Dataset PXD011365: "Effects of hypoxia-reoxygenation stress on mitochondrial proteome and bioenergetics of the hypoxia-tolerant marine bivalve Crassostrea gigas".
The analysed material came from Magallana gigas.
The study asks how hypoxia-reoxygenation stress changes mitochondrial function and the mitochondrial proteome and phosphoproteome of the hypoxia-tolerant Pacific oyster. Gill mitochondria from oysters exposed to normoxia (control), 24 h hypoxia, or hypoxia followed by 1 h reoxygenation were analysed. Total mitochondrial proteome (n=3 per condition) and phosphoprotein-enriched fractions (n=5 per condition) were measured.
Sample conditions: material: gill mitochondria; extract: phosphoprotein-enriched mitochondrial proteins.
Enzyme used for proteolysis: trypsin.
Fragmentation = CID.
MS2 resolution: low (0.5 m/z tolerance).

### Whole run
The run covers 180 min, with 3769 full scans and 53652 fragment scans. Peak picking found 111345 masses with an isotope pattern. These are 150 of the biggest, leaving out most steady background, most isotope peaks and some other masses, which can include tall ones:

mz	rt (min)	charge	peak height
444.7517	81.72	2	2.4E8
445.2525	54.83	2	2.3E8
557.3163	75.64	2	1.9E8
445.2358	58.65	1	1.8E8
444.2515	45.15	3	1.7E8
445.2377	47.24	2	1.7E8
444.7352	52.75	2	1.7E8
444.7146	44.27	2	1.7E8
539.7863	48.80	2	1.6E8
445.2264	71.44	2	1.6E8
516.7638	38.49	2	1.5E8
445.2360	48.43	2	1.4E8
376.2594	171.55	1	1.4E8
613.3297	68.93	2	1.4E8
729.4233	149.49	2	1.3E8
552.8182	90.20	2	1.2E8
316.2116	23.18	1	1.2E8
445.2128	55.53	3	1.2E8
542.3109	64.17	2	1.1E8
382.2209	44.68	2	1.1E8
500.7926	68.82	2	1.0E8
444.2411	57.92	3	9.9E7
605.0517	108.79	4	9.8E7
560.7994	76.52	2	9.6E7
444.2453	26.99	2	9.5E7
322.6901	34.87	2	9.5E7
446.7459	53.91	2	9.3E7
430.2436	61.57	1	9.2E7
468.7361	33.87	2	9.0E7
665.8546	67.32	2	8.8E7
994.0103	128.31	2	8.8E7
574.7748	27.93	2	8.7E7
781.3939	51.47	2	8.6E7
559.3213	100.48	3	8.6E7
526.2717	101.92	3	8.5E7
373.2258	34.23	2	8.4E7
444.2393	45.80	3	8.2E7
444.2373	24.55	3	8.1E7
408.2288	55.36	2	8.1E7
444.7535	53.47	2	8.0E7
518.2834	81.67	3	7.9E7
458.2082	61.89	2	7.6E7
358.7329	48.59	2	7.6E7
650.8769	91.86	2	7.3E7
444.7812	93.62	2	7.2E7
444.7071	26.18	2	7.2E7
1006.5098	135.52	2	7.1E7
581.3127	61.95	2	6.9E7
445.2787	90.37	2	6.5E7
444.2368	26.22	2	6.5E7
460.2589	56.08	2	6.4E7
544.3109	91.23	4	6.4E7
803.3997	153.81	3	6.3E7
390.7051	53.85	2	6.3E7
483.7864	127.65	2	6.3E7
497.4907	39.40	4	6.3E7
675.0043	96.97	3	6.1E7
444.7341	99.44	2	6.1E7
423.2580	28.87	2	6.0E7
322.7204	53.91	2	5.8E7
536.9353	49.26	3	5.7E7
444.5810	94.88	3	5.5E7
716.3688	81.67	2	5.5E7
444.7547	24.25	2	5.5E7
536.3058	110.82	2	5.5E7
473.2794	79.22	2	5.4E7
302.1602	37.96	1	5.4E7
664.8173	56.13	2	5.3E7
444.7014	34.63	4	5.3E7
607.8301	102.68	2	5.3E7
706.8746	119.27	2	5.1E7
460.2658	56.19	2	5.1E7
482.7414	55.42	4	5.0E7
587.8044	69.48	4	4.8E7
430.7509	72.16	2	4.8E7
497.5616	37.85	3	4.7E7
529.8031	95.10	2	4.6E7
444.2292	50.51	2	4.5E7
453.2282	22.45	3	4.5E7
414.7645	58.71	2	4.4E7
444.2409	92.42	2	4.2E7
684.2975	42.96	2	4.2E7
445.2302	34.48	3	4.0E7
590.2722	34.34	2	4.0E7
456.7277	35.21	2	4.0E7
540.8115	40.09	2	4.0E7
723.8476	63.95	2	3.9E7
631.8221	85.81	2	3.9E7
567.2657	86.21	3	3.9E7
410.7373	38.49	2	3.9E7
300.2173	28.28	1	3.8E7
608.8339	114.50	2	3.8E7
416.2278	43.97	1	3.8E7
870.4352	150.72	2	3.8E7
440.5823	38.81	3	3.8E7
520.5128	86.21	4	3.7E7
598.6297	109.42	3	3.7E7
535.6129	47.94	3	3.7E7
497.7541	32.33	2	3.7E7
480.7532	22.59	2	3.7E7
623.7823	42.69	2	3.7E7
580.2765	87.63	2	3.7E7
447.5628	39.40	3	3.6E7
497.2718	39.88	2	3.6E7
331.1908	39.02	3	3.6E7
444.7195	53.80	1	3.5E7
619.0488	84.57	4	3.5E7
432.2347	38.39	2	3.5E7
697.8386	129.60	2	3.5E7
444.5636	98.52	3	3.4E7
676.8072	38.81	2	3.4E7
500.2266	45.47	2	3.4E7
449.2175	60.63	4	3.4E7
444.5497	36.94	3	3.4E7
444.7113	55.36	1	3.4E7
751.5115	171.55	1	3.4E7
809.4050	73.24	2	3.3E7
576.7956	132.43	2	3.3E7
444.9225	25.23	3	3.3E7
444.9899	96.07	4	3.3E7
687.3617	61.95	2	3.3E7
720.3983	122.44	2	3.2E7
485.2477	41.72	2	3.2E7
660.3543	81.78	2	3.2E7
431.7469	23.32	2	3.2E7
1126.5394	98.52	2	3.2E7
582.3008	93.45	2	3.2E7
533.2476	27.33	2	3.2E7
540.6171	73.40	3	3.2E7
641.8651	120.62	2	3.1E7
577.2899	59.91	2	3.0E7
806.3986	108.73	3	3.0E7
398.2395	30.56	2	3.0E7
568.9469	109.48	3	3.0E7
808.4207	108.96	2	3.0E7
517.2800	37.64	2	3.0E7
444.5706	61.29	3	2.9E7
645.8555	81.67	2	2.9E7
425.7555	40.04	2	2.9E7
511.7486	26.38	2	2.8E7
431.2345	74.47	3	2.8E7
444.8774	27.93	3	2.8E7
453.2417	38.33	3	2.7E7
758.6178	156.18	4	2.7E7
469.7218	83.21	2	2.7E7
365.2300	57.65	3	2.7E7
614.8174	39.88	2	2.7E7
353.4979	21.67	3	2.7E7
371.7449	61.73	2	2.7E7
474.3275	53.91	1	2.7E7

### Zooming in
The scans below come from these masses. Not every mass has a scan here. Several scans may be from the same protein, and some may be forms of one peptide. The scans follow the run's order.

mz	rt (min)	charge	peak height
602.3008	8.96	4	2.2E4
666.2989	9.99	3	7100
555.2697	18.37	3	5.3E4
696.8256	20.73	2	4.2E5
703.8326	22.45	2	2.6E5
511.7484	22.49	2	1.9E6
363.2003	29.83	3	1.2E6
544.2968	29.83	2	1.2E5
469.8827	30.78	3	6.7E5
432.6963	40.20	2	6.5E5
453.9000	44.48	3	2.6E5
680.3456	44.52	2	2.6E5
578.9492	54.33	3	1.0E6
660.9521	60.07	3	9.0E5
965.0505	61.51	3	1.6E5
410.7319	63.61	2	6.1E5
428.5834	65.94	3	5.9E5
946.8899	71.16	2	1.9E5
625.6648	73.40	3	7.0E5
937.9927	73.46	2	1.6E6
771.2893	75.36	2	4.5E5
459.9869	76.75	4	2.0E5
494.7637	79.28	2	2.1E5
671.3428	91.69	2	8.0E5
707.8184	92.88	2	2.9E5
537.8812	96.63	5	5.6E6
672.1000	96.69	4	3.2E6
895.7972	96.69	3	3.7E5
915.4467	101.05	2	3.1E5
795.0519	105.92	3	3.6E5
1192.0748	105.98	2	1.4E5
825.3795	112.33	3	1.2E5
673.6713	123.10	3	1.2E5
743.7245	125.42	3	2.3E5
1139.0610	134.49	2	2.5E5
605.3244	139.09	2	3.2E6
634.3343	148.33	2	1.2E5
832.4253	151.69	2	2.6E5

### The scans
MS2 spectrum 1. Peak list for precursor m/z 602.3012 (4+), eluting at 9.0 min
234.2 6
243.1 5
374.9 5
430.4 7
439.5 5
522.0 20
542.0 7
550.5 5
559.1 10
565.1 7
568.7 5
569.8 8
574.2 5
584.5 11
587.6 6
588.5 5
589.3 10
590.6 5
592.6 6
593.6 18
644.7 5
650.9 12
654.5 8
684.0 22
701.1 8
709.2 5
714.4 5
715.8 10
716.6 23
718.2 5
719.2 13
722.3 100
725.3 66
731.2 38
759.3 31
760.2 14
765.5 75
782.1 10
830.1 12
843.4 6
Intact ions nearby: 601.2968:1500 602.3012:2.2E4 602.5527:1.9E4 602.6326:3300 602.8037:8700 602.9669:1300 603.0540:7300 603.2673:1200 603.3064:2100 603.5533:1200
Leading candidate: none found

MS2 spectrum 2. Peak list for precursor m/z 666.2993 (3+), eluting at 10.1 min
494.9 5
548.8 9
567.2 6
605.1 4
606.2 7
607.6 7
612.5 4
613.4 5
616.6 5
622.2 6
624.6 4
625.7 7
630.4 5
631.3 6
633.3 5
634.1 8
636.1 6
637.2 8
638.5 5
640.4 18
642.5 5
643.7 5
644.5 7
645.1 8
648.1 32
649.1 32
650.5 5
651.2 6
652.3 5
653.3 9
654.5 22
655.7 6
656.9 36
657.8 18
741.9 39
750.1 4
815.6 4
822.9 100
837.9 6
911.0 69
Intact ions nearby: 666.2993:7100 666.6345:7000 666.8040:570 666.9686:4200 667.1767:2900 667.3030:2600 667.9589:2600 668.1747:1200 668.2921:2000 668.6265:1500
Leading candidate: none found

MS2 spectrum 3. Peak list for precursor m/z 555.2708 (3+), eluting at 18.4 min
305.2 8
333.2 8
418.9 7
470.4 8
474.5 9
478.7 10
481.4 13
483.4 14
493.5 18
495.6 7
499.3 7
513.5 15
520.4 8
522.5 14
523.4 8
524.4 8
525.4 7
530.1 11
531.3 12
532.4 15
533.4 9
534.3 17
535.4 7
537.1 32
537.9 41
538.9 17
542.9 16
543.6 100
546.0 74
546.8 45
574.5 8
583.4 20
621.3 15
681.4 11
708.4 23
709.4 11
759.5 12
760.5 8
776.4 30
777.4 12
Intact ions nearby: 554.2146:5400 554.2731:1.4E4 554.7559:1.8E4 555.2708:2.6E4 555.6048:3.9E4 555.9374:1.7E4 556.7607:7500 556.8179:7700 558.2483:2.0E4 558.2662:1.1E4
Leading candidate: EKQIAEEQSSC[Propionamide]VNK
P(correct): 70%
From: J domain-containing protein (A0A8W8HLI1, Magallana gigas), if the peptide is right
Peak identities:
- 418.9: y7^2
- 478.7: b8^2
- 481.4: b4-18
- 483.4: y8^2
- 499.3: b4
- 522.5: b9^2
- 534.3: y4
- 535.4: y4 M+1
- 583.4: y10^2
- 621.3: y5
- 681.4: b6-18
- 708.4: y6
- 709.4: y6 M+1

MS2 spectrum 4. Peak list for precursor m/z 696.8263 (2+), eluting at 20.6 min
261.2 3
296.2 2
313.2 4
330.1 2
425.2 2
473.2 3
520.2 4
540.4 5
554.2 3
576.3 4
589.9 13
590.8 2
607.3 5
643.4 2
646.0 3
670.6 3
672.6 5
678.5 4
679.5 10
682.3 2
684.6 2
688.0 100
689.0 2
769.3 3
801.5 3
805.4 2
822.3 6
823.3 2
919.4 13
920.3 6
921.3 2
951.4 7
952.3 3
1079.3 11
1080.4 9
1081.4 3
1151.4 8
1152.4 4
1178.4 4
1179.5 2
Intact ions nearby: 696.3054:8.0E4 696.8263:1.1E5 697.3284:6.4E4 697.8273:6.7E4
Leading candidate: QIAEEQSSC[Carbamidomethyl]VNK
P(correct): 99%
From: J domain-containing protein (A0A8W8HLI1, Magallana gigas)
Peak identities:
- 261.2: y2
- 296.2: b3-17
- 313.2: b3
- 425.2: b4-17
- 520.2: y4
- 554.2: b5-17
- 576.3: y10^2
- 607.3: y5
- 682.3: b6-17
- 688.0: parent-18^2
- 769.3: b7-17
- 822.3: y7
- 823.3: y7 M+1
- 951.4: y8
- 952.3: y8 M+1
- 1151.4: y10
- 1152.4: y10 M+1

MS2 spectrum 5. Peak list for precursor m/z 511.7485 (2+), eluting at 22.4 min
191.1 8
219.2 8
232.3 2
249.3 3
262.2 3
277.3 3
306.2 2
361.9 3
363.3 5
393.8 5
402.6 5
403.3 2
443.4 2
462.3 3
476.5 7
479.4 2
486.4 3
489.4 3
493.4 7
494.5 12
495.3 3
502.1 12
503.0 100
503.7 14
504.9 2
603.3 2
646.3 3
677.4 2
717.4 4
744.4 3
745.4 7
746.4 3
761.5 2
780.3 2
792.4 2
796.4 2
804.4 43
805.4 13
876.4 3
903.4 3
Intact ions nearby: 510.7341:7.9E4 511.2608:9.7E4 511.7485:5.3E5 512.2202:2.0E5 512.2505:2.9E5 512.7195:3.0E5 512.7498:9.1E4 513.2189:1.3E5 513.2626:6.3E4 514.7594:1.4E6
Leading candidate: AFSNNNIDK
P(correct): 99%
From: J domain-containing protein (A0A8W8HLI1, Magallana gigas)
Peak identities:
- 191.1: a2
- 219.2: b2
- 262.2: y2
- 306.2: b3
- 476.5: y8^2
- 489.4: y4
- 503.0: parent-18^2
- 603.3: y5
- 717.4: y6
- 744.4: b7-17
- 761.5: b7
- 804.4: y7
- 805.4: y7 M+1
- 876.4: b8

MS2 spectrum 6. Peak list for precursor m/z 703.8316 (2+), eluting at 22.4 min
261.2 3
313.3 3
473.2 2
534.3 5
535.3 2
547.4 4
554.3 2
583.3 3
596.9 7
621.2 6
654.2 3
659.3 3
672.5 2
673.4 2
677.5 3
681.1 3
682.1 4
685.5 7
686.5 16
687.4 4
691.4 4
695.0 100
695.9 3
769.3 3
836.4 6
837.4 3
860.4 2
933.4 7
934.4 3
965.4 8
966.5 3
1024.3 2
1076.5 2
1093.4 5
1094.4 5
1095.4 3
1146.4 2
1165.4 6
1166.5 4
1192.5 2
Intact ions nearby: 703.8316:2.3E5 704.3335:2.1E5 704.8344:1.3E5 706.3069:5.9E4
Relative to scan 4, this peptide measures about 14.01 Da heavier. Shared peaks include scan 4's b3 and y2. Shifted by that mass: that scan's y4 to 534.3, y5 to 621.2, y7 to 836.4, y8 to 965.4, y10 to 1165.4.
Leading candidate: QIAEEQSSC[Propionamide]VNK
P(correct): 75%
From: J domain-containing protein (A0A8W8HLI1, Magallana gigas), if the peptide is right
Peak identities:
- 261.2: y2
- 313.3: b3
- 534.3: y4
- 535.3: y4 M+1
- 554.3: b5-17
- 583.3: y10^2
- 621.2: y5
- 695.0: parent-18^2
- 769.3: b7-17
- 836.4: y7
- 837.4: y7 M+1
- 965.4: y8
- 966.5: y8 M+1
- 1076.5: y9-18
- 1094.4: y9
- 1095.4: y9 M+1
- 1146.4: b10
- 1165.4: y10
- 1166.5: y10 M+1

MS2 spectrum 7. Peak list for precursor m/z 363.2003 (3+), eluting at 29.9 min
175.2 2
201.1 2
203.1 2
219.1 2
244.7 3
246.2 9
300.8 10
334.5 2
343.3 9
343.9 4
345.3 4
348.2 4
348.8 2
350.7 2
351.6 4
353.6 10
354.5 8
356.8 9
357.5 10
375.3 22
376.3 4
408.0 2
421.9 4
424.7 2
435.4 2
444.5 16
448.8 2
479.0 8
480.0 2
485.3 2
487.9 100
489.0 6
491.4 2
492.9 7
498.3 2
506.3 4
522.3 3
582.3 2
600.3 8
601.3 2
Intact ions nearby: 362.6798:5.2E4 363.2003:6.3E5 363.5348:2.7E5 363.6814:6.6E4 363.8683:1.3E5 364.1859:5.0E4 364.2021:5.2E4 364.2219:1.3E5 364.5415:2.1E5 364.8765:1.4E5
Leading candidate: ISRQDLEAR
P(correct): 99%
From: Cytochrome b-c1 complex subunit 7 (A0A8W8MRJ6, Magallana gigas)
Peak identities:
- 175.2: y1
- 244.7: y4^2
- 246.2: y2
- 300.8: b5^2
- 375.3: y3
- 376.3: y3 M+1
- 421.9: b7^2
- 444.5: y7^2
- 479.0: y8-18^2
- 485.3: b4
- 487.9: y8^2
- 600.3: b5
- 601.3: b5 M+1

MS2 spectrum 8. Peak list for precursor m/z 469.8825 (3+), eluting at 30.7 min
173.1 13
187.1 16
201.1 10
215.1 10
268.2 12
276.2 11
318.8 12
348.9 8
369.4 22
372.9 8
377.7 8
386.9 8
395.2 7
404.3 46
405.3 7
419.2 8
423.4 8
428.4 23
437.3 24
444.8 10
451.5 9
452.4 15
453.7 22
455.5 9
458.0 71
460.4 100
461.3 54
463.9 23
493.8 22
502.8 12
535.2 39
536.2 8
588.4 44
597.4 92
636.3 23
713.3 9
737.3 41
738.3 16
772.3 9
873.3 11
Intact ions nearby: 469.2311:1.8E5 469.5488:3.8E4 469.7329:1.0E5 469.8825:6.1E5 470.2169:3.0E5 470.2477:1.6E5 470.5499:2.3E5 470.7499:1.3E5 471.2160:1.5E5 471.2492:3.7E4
Leading candidate: TLSHSDMTMQTR
P(correct): 90%
From: ZP domain-containing protein (A0A8W8M1E1, Magallana gigas)
Peak identities:
- 187.1: a2
- 215.1: b2
- 268.2: y4^2
- 276.2: y2
- 318.8: y5^2
- 377.7: b7-18^2
- 386.9: b7^2
- 404.3: y3
- 405.3: y3 M+1
- 428.4: b8-18^2
- 437.3: b8^2
- 463.9: parent-18^3
- 493.8: b9-18^2
- 502.8: b9^2
- 535.2: y4
- 536.2: y4 M+1
- 588.4: y10-18^2
- 597.4: y10^2
- 636.3: y5
- 772.3: b7
- 873.3: b8

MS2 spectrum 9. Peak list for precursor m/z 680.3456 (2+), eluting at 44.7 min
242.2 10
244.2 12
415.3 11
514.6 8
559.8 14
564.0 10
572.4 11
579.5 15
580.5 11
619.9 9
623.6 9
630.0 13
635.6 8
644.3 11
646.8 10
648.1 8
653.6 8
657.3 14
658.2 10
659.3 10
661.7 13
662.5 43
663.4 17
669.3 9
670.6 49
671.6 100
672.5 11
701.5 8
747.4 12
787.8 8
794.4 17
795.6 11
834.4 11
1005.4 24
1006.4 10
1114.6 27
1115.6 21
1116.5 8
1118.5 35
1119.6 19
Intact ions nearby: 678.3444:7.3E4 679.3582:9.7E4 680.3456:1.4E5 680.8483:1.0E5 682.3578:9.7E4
Leading candidate: IQIGNSGSGNIGDK
P(correct): 90%
From: Fibrinogen C-terminal domain-containing protein (A0A8W8P013, Magallana gigas)
Peak identities:
- 242.2: b2
- 244.2: y2-18
- 415.3: y4-17
- 559.8: y12^2
- 671.6: parent-18^2
- 747.4: y8
- 834.4: y9
- 1005.4: y11
- 1006.4: y11 M+1
- 1118.5: y12
- 1119.6: y12 M+1

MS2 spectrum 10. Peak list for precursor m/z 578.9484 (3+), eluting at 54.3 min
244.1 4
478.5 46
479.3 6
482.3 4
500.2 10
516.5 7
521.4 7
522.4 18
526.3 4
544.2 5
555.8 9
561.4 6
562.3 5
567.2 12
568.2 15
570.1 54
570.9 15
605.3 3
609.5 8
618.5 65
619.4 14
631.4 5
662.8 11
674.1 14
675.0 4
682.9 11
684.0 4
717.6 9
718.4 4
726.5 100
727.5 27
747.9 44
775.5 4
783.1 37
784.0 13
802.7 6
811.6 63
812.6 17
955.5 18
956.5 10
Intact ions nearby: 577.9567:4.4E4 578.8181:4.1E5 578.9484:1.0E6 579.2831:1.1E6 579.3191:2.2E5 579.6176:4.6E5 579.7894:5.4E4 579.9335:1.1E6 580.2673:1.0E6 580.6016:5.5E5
Leading candidate: IGISEPSYHTETVC[Propionamide]K
P(correct): 70%
From: Neuroglian (A0A8W8M0R5, Magallana gigas), if the peptide is right
Peak identities:
- 482.3: b5-18
- 500.2: b5
- 521.4: y4
- 522.4: y13^3
- 526.3: y8^2
- 570.1: y9^2
- 609.5: y10-18^2
- 618.5: y10^2
- 674.1: y11-18^2
- 682.9: y11^2
- 717.6: y12-18^2
- 726.5: y12^2
- 783.1: y13^2
- 811.6: y14^2

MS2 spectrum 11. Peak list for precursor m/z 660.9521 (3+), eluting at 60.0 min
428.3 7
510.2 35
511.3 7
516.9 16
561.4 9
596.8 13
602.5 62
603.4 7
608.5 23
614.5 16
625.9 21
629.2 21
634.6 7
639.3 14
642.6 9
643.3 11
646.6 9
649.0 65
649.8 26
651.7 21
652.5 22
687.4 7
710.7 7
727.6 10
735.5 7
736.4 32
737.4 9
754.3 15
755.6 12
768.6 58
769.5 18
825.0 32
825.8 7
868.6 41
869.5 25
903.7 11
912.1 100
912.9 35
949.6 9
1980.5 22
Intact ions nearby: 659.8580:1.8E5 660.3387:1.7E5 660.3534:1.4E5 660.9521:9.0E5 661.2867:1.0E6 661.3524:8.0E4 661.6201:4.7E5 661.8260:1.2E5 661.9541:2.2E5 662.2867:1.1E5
Leading candidate: SASSLDKPYYDDEGYDR
P(correct): 99%
From: Neuroglian (A0A8W8M0R5, Magallana gigas)
Peak identities:
- 428.3: b5-18
- 510.2: y4
- 511.3: y4 M+1
- 516.9: y8^2
- 561.4: b6
- 602.5: y15-18^3
- 608.5: y15^3
- 614.5: b11^2
- 639.3: y5
- 646.6: y10^2
- 710.7: y11^2
- 727.6: b13-18^2
- 736.4: b13^2
- 754.3: y6
- 768.6: y12^2
- 825.0: y13^2
- 868.6: y14^2
- 912.1: y15^2
- 949.6: b9

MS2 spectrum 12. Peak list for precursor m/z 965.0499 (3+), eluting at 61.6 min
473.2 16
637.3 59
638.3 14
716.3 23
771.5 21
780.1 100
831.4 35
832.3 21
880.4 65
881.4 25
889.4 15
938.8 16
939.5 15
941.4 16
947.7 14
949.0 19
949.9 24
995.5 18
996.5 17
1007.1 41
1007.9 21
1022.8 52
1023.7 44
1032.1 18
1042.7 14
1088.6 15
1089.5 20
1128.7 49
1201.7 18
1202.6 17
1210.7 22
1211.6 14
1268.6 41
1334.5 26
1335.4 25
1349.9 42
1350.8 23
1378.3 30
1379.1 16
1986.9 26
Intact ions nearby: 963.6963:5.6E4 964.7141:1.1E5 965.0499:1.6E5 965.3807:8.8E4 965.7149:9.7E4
Leading candidate: HGYDQDDQ[Deamidated]PYDERYDDGADAYNNR
P(correct): 10%
Other possibilities: HGYDQDDQPYDERYDDGADAYNN[Deamidated]R 10%; HGYDQDDQPYDERYDDGADAYNNR as its M+1 isotope 10%; HGYDQDDQPYDERYDDGADAYN[Deamidated]NR 5%
From: Neuroglian (A0A8W8M0R5, Magallana gigas), if the peptide is right
Peak identities under the best match:
- 473.2: b4
- 637.3: y5
- 638.3: y5 M+1
- 716.3: b6
- 780.1: y13^2
- 831.4: b7
- 832.3: b7 M+1
- 880.4: y8
- 881.4: y8 M+1
- 949.9: b15^2
- 995.5: y9
- 1007.1: b16^2
- 1032.1: y17^2
- 1089.5: y18^2
- 1128.7: b19^2
- 1268.6: y21^2
- 1349.9: y22^2

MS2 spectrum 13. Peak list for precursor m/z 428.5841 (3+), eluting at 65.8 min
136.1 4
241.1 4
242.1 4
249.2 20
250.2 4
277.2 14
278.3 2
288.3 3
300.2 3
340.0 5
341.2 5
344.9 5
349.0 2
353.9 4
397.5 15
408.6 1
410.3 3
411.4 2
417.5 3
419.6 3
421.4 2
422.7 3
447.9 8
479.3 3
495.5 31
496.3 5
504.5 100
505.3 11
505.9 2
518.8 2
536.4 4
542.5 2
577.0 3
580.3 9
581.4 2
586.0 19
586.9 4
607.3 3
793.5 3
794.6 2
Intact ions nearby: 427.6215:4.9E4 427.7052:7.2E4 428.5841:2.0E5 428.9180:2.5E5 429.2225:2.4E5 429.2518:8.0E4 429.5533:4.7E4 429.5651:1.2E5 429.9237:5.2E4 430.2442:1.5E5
Leading candidate: LYLTPHVEAIK
P(correct): 95%
From: Cytochrome b-c1 complex subunit 7 (A0A8W8MRJ6, Magallana gigas)
Peak identities:
- 136.1: imm Y
- 249.2: a2
- 277.2: b2
- 349.0: y6^2
- 397.5: y7^2
- 447.9: y8^2
- 495.5: y9-18^2
- 504.5: y9^2
- 586.0: y10^2
- 793.5: y7
- 794.6: y7 M+1

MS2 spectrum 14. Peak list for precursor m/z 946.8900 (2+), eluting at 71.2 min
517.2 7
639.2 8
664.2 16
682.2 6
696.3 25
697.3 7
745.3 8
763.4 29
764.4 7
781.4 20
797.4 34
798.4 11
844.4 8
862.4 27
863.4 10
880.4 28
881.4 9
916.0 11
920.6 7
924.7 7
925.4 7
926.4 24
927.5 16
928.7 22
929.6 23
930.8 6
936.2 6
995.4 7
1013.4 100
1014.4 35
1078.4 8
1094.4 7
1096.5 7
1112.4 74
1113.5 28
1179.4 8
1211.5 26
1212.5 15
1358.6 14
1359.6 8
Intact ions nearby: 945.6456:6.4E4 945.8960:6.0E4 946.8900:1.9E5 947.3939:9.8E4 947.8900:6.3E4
Leading candidate: SC[Carbamidomethyl]GTEFVVSETGSC[Carbamidomethyl]MNK
P(correct): 99%
From: ZP domain-containing protein (A0A8W8M1E1, Magallana gigas)
Peak identities:
- 517.2: b5-18
- 639.2: y5
- 664.2: b6-18
- 682.2: b6
- 696.3: y6
- 697.3: y6 M+1
- 763.4: b7-18
- 764.4: b7-18 M+1
- 781.4: b7
- 797.4: y7
- 798.4: y7 M+1
- 862.4: b8-18
- 863.4: b8-18 M+1
- 880.4: b8
- 881.4: b8 M+1
- 926.4: y8
- 927.5: y8 M+1
- 995.4: y9-18
- 1013.4: y9
- 1014.4: y9 M+1
- 1078.4: b10-18
- 1094.4: y10-18
- 1096.5: b10
- 1112.4: y10
- 1113.5: y10 M+1
- 1179.4: b11-18
- 1211.5: y11
- 1212.5: y11 M+1
- 1358.6: y12
- 1359.6: y12 M+1

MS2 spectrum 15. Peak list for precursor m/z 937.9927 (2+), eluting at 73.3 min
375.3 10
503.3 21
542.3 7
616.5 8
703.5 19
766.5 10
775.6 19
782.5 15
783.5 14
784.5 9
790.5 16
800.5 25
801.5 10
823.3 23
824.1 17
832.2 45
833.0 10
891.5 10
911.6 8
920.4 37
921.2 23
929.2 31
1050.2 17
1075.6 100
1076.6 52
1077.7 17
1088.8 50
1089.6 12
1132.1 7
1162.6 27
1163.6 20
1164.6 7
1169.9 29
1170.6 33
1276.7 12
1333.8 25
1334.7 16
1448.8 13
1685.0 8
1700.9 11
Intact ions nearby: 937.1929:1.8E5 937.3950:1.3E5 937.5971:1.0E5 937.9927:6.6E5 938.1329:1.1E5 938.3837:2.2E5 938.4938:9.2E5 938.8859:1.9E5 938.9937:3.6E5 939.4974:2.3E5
Leading candidate: LVLTDGNSPSTSSIQTVR
P(correct): 99%
From: Neuroglian (A0A8W8M0R5, Magallana gigas)
Peak identities:
- 375.3: y3
- 503.3: y4
- 542.3: b5
- 616.5: y5
- 703.5: y6
- 766.5: y15-18^2
- 775.6: y15^2
- 782.5: b8-18
- 790.5: y7
- 800.5: b8
- 801.5: b8 M+1
- 832.2: y16^2
- 891.5: y8
- 929.2: parent-18^2
- 1075.6: y10
- 1076.6: y10 M+1
- 1162.6: y11
- 1163.6: y11 M+1
- 1276.7: y12
- 1333.8: y13
- 1334.7: y13 M+1
- 1448.8: y14
- 1700.9: b17

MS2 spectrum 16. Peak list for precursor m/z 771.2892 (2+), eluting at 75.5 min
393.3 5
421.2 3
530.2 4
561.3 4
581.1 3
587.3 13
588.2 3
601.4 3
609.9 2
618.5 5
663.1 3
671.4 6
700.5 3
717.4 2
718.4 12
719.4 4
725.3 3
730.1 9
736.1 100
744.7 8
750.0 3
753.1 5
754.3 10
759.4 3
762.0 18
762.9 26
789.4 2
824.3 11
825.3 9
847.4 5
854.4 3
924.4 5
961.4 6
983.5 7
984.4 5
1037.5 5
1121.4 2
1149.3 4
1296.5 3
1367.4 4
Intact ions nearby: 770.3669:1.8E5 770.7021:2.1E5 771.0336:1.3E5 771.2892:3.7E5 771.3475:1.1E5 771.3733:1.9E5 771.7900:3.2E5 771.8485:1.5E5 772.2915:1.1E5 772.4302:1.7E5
Leading candidate: not identified

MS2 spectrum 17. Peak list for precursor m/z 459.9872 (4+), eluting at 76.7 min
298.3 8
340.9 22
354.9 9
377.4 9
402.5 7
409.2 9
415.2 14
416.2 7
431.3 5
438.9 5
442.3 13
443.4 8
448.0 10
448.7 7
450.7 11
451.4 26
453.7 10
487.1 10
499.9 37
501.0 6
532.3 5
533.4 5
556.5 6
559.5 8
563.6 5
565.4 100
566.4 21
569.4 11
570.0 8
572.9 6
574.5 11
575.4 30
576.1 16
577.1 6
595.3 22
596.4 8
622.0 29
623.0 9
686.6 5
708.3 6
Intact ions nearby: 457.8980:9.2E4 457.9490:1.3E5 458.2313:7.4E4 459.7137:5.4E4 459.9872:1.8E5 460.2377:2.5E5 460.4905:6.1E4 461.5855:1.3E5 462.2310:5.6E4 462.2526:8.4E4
Leading candidate: IGHASEIMSHLQSGLEK
P(correct): 99%
From: Dystrophin (A0A8W8JFQ6, Magallana gigas)
Peak identities:
- 298.3: b6^2
- 354.9: b7^2
- 377.4: y10^3
- 415.2: y11^3
- 487.1: y13^3
- 499.9: y9^2
- 532.3: b10^2
- 533.4: y5
- 565.4: y10^2
- 575.4: y16^3
- 595.3: b6
- 596.4: b6 M+1
- 622.0: y11^2
- 686.6: y12^2
- 708.3: b7

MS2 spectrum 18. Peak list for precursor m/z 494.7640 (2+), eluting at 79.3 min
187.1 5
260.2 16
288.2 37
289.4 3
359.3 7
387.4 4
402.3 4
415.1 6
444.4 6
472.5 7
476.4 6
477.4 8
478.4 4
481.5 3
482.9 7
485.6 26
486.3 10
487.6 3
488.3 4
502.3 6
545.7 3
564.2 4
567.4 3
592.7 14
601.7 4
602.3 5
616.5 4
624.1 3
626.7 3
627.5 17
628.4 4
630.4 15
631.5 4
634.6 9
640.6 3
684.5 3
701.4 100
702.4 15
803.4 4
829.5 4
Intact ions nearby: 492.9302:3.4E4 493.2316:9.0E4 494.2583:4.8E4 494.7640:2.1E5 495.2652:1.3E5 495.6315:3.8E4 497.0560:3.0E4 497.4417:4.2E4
Leading candidate: TWAQDVLR
P(correct): 99%
From: Neuroglian (A0A8W8M0R5, Magallana gigas)
Peak identities:
- 260.2: a2
- 288.2: y2 or b2
- 359.3: b3
- 387.4: y3
- 444.4: y7^2
- 485.6: parent-18^2
- 502.3: y4
- 602.3: b5
- 630.4: y5
- 631.5: y5 M+1
- 701.4: y6
- 702.4: y6 M+1

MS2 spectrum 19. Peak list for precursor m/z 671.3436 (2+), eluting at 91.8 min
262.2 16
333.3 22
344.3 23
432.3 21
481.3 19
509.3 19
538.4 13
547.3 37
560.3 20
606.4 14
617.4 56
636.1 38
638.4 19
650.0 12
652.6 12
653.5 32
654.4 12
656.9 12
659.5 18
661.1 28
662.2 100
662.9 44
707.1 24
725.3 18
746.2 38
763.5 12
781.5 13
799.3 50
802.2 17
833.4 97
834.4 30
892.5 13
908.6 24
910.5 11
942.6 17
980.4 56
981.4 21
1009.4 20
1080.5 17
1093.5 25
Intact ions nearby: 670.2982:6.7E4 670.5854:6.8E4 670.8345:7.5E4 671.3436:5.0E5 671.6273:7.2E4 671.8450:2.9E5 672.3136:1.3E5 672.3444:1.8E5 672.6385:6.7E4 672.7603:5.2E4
Leading candidate: FTLFSEGQVASR
P(correct): 99%
From: ZP domain-containing protein (A0A8W8M1E1, Magallana gigas)
Peak identities:
- 262.2: y2
- 333.3: y3
- 344.3: b3-18
- 432.3: y4
- 481.3: a4
- 509.3: b4
- 538.4: y10-18^2
- 547.3: y10^2
- 560.3: y5
- 617.4: y6
- 662.2: parent-18^2
- 725.3: b6
- 746.2: y7
- 833.4: y8
- 834.4: y8 M+1
- 910.5: b8
- 980.4: y9
- 981.4: y9 M+1
- 1009.4: b9
- 1080.5: b10
- 1093.5: y10

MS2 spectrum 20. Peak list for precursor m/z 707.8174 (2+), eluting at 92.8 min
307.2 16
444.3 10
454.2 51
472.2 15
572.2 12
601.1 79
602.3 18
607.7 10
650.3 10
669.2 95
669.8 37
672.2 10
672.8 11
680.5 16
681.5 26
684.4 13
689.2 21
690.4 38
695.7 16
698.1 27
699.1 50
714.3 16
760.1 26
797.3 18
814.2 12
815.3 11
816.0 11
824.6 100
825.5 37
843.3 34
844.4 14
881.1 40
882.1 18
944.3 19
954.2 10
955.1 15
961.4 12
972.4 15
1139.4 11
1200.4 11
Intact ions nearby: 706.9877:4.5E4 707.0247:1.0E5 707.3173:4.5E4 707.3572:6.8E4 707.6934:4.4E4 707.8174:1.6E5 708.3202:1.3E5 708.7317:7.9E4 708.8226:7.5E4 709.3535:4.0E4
Leading candidate: VDNNEELFFC[Carbamidomethyl]K
P(correct): 99%
From: J domain-containing protein (A0A8W8HLI1, Magallana gigas)
Peak identities:
- 307.2: y2
- 454.2: y3
- 572.2: b5
- 601.1: y4
- 602.3: y4 M+1
- 699.1: parent-18^2
- 714.3: y5
- 797.3: b7-17
- 814.2: b7
- 843.3: y6
- 844.4: y6 M+1
- 944.3: b8-17
- 961.4: b8
- 972.4: y7
- 1200.4: y9

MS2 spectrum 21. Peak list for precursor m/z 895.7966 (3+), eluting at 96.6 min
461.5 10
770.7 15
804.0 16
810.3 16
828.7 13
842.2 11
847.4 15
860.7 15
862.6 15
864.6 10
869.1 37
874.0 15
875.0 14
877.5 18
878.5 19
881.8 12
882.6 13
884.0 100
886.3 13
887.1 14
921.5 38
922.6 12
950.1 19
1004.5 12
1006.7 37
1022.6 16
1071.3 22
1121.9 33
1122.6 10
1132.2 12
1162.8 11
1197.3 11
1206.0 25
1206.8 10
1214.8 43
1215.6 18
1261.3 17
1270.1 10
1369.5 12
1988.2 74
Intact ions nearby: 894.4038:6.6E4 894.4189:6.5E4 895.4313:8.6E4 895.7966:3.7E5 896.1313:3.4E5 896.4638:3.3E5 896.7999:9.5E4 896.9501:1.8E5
Leading candidate: EQWTELDEDKLYLTPHVEAIKK
P(correct): 90%
From: Cytochrome b-c1 complex subunit 7 (A0A8W8MRJ6, Magallana gigas)
Peak identities:
- 461.5: y8^2
- 770.7: y13^2
- 810.3: y20^3
- 874.0: b14-18^2
- 884.0: y15-18^2 or y15-17^2
- 921.5: y8
- 922.6: y8 M+1
- 950.1: y16^2
- 1004.5: y9-18
- 1006.7: y17^2
- 1022.6: y9
- 1071.3: y18^2
- 1121.9: y19^2
- 1197.3: b20-18^2
- 1214.8: y20^2
- 1261.3: b21-18^2
- 1270.1: b21^2

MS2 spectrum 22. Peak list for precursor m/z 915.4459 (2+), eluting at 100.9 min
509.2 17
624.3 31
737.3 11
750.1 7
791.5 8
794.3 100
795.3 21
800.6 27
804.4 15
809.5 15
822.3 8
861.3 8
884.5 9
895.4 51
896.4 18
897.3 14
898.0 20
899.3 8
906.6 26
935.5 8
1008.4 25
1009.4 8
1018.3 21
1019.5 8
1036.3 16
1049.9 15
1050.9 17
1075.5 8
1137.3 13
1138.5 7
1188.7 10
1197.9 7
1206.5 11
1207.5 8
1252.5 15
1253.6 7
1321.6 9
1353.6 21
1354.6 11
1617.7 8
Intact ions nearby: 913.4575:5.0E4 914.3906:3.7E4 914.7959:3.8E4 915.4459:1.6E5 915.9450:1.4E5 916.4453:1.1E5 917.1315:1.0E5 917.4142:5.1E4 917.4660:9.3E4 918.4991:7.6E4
Leading candidate: not identified

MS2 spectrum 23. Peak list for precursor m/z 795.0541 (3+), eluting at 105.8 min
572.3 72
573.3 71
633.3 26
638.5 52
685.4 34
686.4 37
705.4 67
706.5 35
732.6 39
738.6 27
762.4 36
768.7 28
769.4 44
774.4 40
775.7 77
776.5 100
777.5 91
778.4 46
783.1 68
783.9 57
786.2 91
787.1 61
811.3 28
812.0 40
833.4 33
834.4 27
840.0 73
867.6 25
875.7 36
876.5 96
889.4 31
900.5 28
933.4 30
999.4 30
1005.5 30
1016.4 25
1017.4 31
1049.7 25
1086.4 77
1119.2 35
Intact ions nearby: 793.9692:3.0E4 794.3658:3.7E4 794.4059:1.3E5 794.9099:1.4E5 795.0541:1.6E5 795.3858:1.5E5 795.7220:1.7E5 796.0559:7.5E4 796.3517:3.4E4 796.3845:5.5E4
Leading candidate: GEVSFIEASTSGPGSSNAPSFNIK
P(correct): 90%
From: Neuroglian (A0A8W8M0R5, Magallana gigas)
Peak identities:
- 633.3: b6
- 638.5: y13^2
- 705.4: y6
- 706.5: y6 M+1
- 732.6: y15^2
- 738.6: b16-18^2
- 762.4: b7
- 776.5: y7
- 811.3: y17^2
- 833.4: b8
- 840.0: b18^2
- 1005.5: b21^2
- 1049.7: y21^2
- 1119.2: b23^2

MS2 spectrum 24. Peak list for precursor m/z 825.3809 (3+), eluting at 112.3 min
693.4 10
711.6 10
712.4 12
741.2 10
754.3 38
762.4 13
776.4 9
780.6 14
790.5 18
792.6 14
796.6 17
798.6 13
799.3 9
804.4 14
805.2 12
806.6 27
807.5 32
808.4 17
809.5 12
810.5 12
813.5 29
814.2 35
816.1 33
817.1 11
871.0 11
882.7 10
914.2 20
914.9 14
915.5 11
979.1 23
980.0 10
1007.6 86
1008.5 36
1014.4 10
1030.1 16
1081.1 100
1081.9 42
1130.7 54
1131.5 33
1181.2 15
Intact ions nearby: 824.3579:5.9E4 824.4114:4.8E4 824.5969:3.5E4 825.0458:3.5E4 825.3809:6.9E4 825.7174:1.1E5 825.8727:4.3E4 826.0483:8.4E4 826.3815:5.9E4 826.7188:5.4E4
Leading candidate: ITVFGESEGC[Carbamidomethyl]RPFSTLMQDDGK
P(correct): 90%
From: Luciferin 4-monooxygenase (A0A8W8HRT3, Magallana gigas)
Peak identities:
- 693.4: y6
- 741.2: b13^2
- 754.3: y20^3
- 806.6: y14^2 or y7
- 871.0: y15^2
- 914.9: y16^2
- 979.1: y17^2
- 1007.6: y18^2
- 1081.1: y19^2
- 1130.7: y20^2
- 1181.2: y21^2

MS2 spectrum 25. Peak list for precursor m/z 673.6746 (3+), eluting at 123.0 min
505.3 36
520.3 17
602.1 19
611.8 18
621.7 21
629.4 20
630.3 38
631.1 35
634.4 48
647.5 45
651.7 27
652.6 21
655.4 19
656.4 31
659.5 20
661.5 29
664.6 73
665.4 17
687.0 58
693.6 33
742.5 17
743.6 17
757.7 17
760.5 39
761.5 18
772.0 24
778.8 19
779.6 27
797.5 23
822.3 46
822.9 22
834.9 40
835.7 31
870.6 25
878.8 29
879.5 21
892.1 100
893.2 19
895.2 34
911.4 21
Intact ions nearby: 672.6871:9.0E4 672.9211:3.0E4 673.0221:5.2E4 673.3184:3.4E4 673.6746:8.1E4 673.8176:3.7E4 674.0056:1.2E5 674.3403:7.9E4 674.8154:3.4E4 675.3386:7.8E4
Leading candidate: YVLTGLLGYQNYEAQMR
P(correct): 99%
From: Neuroglian (A0A8W8M0R5, Magallana gigas)
Peak identities:
- 505.3: y4
- 520.3: y8^2
- 602.1: y9^2
- 629.4: b6-18
- 630.3: y10^2
- 634.4: y5
- 647.5: b6
- 687.0: y11^2
- 693.6: b12^2
- 742.5: b7-18
- 743.6: y12^2
- 760.5: b7
- 761.5: b7 M+1
- 772.0: y13^2
- 797.5: y6
- 911.4: y7

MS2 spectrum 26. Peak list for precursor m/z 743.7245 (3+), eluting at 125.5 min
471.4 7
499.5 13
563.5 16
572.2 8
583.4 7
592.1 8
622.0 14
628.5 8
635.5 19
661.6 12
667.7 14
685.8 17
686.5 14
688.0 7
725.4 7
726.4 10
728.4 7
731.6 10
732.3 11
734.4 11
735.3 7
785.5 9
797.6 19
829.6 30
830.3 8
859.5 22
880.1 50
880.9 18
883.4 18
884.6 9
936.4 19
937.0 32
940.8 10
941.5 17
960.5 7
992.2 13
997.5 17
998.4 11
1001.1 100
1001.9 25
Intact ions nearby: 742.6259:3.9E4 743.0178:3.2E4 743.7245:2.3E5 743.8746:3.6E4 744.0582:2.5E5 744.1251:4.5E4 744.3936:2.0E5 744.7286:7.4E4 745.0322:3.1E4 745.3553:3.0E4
Leading candidate: DIELTC[Propionamide]ITSGKPDPIITWR
P(correct): 75%
From: Neuroglian (A0A8W8M0R5, Magallana gigas), if the peptide is right
Peak identities:
- 471.4: b4
- 499.5: y8^2
- 563.5: y9^2
- 572.2: b5
- 592.1: y10^2
- 635.5: y11^2
- 685.8: y12^2
- 728.4: b6-18
- 785.5: y6
- 829.6: y14^2
- 859.5: b7
- 880.1: y15^2
- 883.4: y7-17
- 936.4: y16^2
- 960.5: b8
- 997.5: y8
- 998.4: y8 M+1
- 1001.1: y17^2

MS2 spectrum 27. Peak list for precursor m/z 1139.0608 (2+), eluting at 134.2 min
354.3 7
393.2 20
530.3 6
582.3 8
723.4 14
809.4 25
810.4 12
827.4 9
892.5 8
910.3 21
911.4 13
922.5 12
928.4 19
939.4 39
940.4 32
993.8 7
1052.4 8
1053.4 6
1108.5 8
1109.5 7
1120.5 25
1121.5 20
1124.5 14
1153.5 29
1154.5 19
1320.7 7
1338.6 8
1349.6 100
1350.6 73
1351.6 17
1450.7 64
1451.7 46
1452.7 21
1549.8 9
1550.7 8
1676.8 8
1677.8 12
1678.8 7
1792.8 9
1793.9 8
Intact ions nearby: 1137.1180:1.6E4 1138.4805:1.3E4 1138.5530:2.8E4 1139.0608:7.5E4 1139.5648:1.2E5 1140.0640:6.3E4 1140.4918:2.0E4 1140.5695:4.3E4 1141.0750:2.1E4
Leading candidate: EGQGLDQVTPVTISEWSQFR
P(correct): 90%
From: Neuroglian (A0A8W8M0R5, Magallana gigas)
Peak identities:
- 354.3: b4-18
- 582.3: b6-18
- 723.4: y5
- 809.4: b8-18
- 810.4: b8-18 M+1
- 827.4: b8
- 910.3: b9-18
- 928.4: b9
- 939.4: y7
- 1052.4: y8
- 1053.4: y8 M+1
- 1124.5: b11
- 1153.5: y9
- 1154.5: y9 M+1
- 1320.7: b13-18
- 1338.6: b13
- 1349.6: y11
- 1350.6: y11 M+1
- 1450.7: y12
- 1451.7: y12 M+1
- 1549.8: y13
- 1550.7: y13 M+1
- 1677.8: y14
- 1678.8: y14 M+1
- 1792.8: y15
- 1793.9: y15 M+1

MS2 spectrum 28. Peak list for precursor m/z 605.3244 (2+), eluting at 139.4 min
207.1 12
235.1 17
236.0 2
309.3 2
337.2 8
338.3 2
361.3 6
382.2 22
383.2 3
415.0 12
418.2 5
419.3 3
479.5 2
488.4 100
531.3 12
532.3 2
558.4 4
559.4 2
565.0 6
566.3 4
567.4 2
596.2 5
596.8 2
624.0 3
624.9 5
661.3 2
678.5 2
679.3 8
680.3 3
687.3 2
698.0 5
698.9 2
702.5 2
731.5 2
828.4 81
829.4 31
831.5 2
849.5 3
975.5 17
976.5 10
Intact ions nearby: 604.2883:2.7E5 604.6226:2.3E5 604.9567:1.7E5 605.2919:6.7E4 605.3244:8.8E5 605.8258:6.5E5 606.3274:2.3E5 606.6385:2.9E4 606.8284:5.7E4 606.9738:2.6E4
Leading candidate: SFFPSLGLWR
P(correct): 99%
From: Cytochrome b-c1 complex subunit 7 (A0A8W8MRJ6, Magallana gigas)
Peak identities:
- 207.1: a2
- 235.1: b2
- 361.3: y2
- 382.2: b3
- 383.2: b3 M+1
- 415.0: y7^2
- 488.4: y8^2
- 531.3: y4
- 532.3: y4 M+1
- 566.3: b5
- 567.4: b5 M+1
- 679.3: b6
- 680.3: b6 M+1
- 828.4: y7
- 829.4: y7 M+1
- 831.5: b8-18
- 849.5: b8
- 975.5: y8
- 976.5: y8 M+1

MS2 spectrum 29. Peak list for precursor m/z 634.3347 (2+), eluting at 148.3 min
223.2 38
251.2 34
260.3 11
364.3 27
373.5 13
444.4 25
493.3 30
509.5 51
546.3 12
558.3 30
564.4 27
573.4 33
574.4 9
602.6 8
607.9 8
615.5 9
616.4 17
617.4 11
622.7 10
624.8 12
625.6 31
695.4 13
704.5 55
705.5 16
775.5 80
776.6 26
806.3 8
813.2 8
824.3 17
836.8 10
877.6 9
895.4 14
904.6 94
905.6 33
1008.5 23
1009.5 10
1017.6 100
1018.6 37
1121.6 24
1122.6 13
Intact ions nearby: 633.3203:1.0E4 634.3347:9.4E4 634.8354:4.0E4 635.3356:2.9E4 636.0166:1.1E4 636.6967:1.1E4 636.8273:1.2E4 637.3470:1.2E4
Leading candidate: SYLEAMEALLK
P(correct): 99%
From: Dystrophin (A0A8W8JFQ6, Magallana gigas)
Peak identities:
- 223.2: a2
- 251.2: b2
- 260.3: y2
- 364.3: b3
- 373.5: y3
- 444.4: y4
- 493.3: b4
- 509.5: y9^2
- 546.3: b5-18
- 564.4: b5
- 573.4: y5
- 574.4: y5 M+1
- 625.6: parent-18^2
- 695.4: b6
- 704.5: y6
- 705.5: y6 M+1
- 775.5: y7
- 776.6: y7 M+1
- 824.3: b7
- 895.4: b8
- 904.6: y8
- 905.6: y8 M+1
- 1008.5: b9
- 1009.5: b9 M+1
- 1017.6: y9
- 1018.6: y9 M+1
- 1121.6: b10
- 1122.6: b10 M+1

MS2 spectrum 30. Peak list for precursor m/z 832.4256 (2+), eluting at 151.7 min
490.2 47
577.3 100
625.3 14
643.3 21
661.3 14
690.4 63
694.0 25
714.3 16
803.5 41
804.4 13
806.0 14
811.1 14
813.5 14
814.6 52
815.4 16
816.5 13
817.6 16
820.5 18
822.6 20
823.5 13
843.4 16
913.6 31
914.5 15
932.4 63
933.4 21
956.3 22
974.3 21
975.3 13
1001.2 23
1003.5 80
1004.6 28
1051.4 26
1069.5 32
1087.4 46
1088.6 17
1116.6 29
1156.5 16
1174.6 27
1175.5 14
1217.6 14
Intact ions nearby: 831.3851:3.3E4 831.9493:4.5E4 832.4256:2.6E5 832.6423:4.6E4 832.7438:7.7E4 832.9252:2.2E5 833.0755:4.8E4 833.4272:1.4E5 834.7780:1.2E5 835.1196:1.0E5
Leading candidate: EDTTTLAEILSSIDR
P(correct): 99%
From: NCK-interacting protein with SH3 domain (CGI_10018668, K1QU17, Magallana gigas)
Peak identities:
- 490.2: y4
- 577.3: y5
- 643.3: b6-18
- 661.3: b6
- 690.4: y6
- 714.3: b7-18
- 803.5: y7
- 804.4: y7 M+1
- 843.4: b8-18
- 932.4: y8
- 933.4: y8 M+1
- 956.3: b9-18
- 974.3: b9
- 975.3: b9 M+1
- 1003.5: y9
- 1004.6: y9 M+1
- 1069.5: b10-18
- 1087.4: b10
- 1088.6: b10 M+1
- 1116.6: y10
- 1156.5: b11-18
- 1174.6: b11
- 1175.5: b11 M+1
- 1217.6: y11

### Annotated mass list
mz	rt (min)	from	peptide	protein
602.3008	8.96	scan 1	unlabelled	-
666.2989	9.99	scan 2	unlabelled	-
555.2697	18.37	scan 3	EKQIAEEQSSC[Propionamide]VNK (uncertain)	J domain-containing protein (A0A8W8HLI1), if the peptide is right
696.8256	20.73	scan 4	QIAEEQSSC[Carbamidomethyl]VNK	J domain-containing protein (A0A8W8HLI1)
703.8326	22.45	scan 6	QIAEEQSSC[Propionamide]VNK (uncertain)	J domain-containing protein (A0A8W8HLI1), if the peptide is right
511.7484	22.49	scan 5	AFSNNNIDK	J domain-containing protein (A0A8W8HLI1)
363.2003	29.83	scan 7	ISRQDLEAR	Cytochrome b-c1 complex subunit 7 (A0A8W8MRJ6)
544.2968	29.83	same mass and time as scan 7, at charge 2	ISRQDLEAR	Cytochrome b-c1 complex subunit 7 (A0A8W8MRJ6)
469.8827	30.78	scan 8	TLSHSDMTMQTR	ZP domain-containing protein (A0A8W8M1E1)
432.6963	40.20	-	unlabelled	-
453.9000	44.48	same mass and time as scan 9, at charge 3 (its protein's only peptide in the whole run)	IQIGNSGSGNIGDK	Fibrinogen C-terminal domain-containing protein (A0A8W8P013) (rests on one peptide)
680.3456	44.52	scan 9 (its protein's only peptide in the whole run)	IQIGNSGSGNIGDK	Fibrinogen C-terminal domain-containing protein (A0A8W8P013) (rests on one peptide)
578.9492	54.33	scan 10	IGISEPSYHTETVC[Propionamide]K (uncertain)	Neuroglian (A0A8W8M0R5), if the peptide is right
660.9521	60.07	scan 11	SASSLDKPYYDDEGYDR	Neuroglian (A0A8W8M0R5)
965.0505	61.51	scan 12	HGYDQDDQ[Deamidated]PYDERYDDGADAYNNR (only a guess)	Neuroglian (A0A8W8M0R5), if the peptide is right
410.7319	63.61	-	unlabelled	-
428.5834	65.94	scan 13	LYLTPHVEAIK	Cytochrome b-c1 complex subunit 7 (A0A8W8MRJ6)
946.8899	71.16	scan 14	SC[Carbamidomethyl]GTEFVVSETGSC[Carbamidomethyl]MNK	ZP domain-containing protein (A0A8W8M1E1)
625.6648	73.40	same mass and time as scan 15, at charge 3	LVLTDGNSPSTSSIQTVR	Neuroglian (A0A8W8M0R5)
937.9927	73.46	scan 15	LVLTDGNSPSTSSIQTVR	Neuroglian (A0A8W8M0R5)
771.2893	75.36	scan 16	unlabelled	-
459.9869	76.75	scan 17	IGHASEIMSHLQSGLEK	Dystrophin (A0A8W8JFQ6)
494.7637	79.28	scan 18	TWAQDVLR	Neuroglian (A0A8W8M0R5)
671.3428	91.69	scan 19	FTLFSEGQVASR	ZP domain-containing protein (A0A8W8M1E1)
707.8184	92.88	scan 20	VDNNEELFFC[Carbamidomethyl]K	J domain-containing protein (A0A8W8HLI1)
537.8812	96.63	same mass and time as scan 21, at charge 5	EQWTELDEDKLYLTPHVEAIKK	Cytochrome b-c1 complex subunit 7 (A0A8W8MRJ6)
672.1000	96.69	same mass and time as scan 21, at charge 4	EQWTELDEDKLYLTPHVEAIKK	Cytochrome b-c1 complex subunit 7 (A0A8W8MRJ6)
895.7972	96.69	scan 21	EQWTELDEDKLYLTPHVEAIKK	Cytochrome b-c1 complex subunit 7 (A0A8W8MRJ6)
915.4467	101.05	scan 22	unlabelled	-
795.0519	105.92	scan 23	GEVSFIEASTSGPGSSNAPSFNIK	Neuroglian (A0A8W8M0R5)
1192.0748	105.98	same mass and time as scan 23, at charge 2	GEVSFIEASTSGPGSSNAPSFNIK	Neuroglian (A0A8W8M0R5)
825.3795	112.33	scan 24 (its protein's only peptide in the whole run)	ITVFGESEGC[Carbamidomethyl]RPFSTLMQDDGK	Luciferin 4-monooxygenase (A0A8W8HRT3) (rests on one peptide)
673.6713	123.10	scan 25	YVLTGLLGYQNYEAQMR	Neuroglian (A0A8W8M0R5)
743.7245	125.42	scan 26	DIELTC[Propionamide]ITSGKPDPIITWR (uncertain)	Neuroglian (A0A8W8M0R5), if the peptide is right
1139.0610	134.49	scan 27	EGQGLDQVTPVTISEWSQFR	Neuroglian (A0A8W8M0R5)
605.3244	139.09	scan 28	SFFPSLGLWR	Cytochrome b-c1 complex subunit 7 (A0A8W8MRJ6)
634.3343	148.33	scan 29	SYLEAMEALLK	Dystrophin (A0A8W8JFQ6)
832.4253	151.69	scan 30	EDTTTLAEILSSIDR	NCK-interacting protein with SH3 domain (K1QU17)

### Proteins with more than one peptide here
- Scans 4, 5 and 20: 3 peptides of J domain-containing protein (A0A8W8HLI1, Magallana gigas). These scans cover residues 86-96, 150-161 and 236-244 of its 298 residues. Scans 3 and 6 may belong here too.
- Scans 7, 13, 21 and 28: 4 peptides of Cytochrome b-c1 complex subunit 7 (A0A8W8MRJ6, Magallana gigas). These scans cover residues 27-36, 53-61 and 81-102 of its 114 residues.
- Scans 8, 14 and 19: 3 peptides of ZP domain-containing protein (A0A8W8M1E1, Magallana gigas). These scans cover residues 68-96 and 125-136 of its 247 residues.
- Scans 11, 15, 18, 23, 25 and 27: 6 peptides of Neuroglian (A0A8W8M0R5, Magallana gigas). These scans cover residues 33-40, 844-863, 989-1005, 1124-1147, 1209-1226 and 1310-1326 of its 1494 residues. Scans 10, 12 and 26 may belong here too.
- Scans 17 and 29: 2 peptides of Dystrophin (A0A8W8JFQ6, Magallana gigas). These scans cover residues 886-896 and 3014-3030 of its 3769 residues.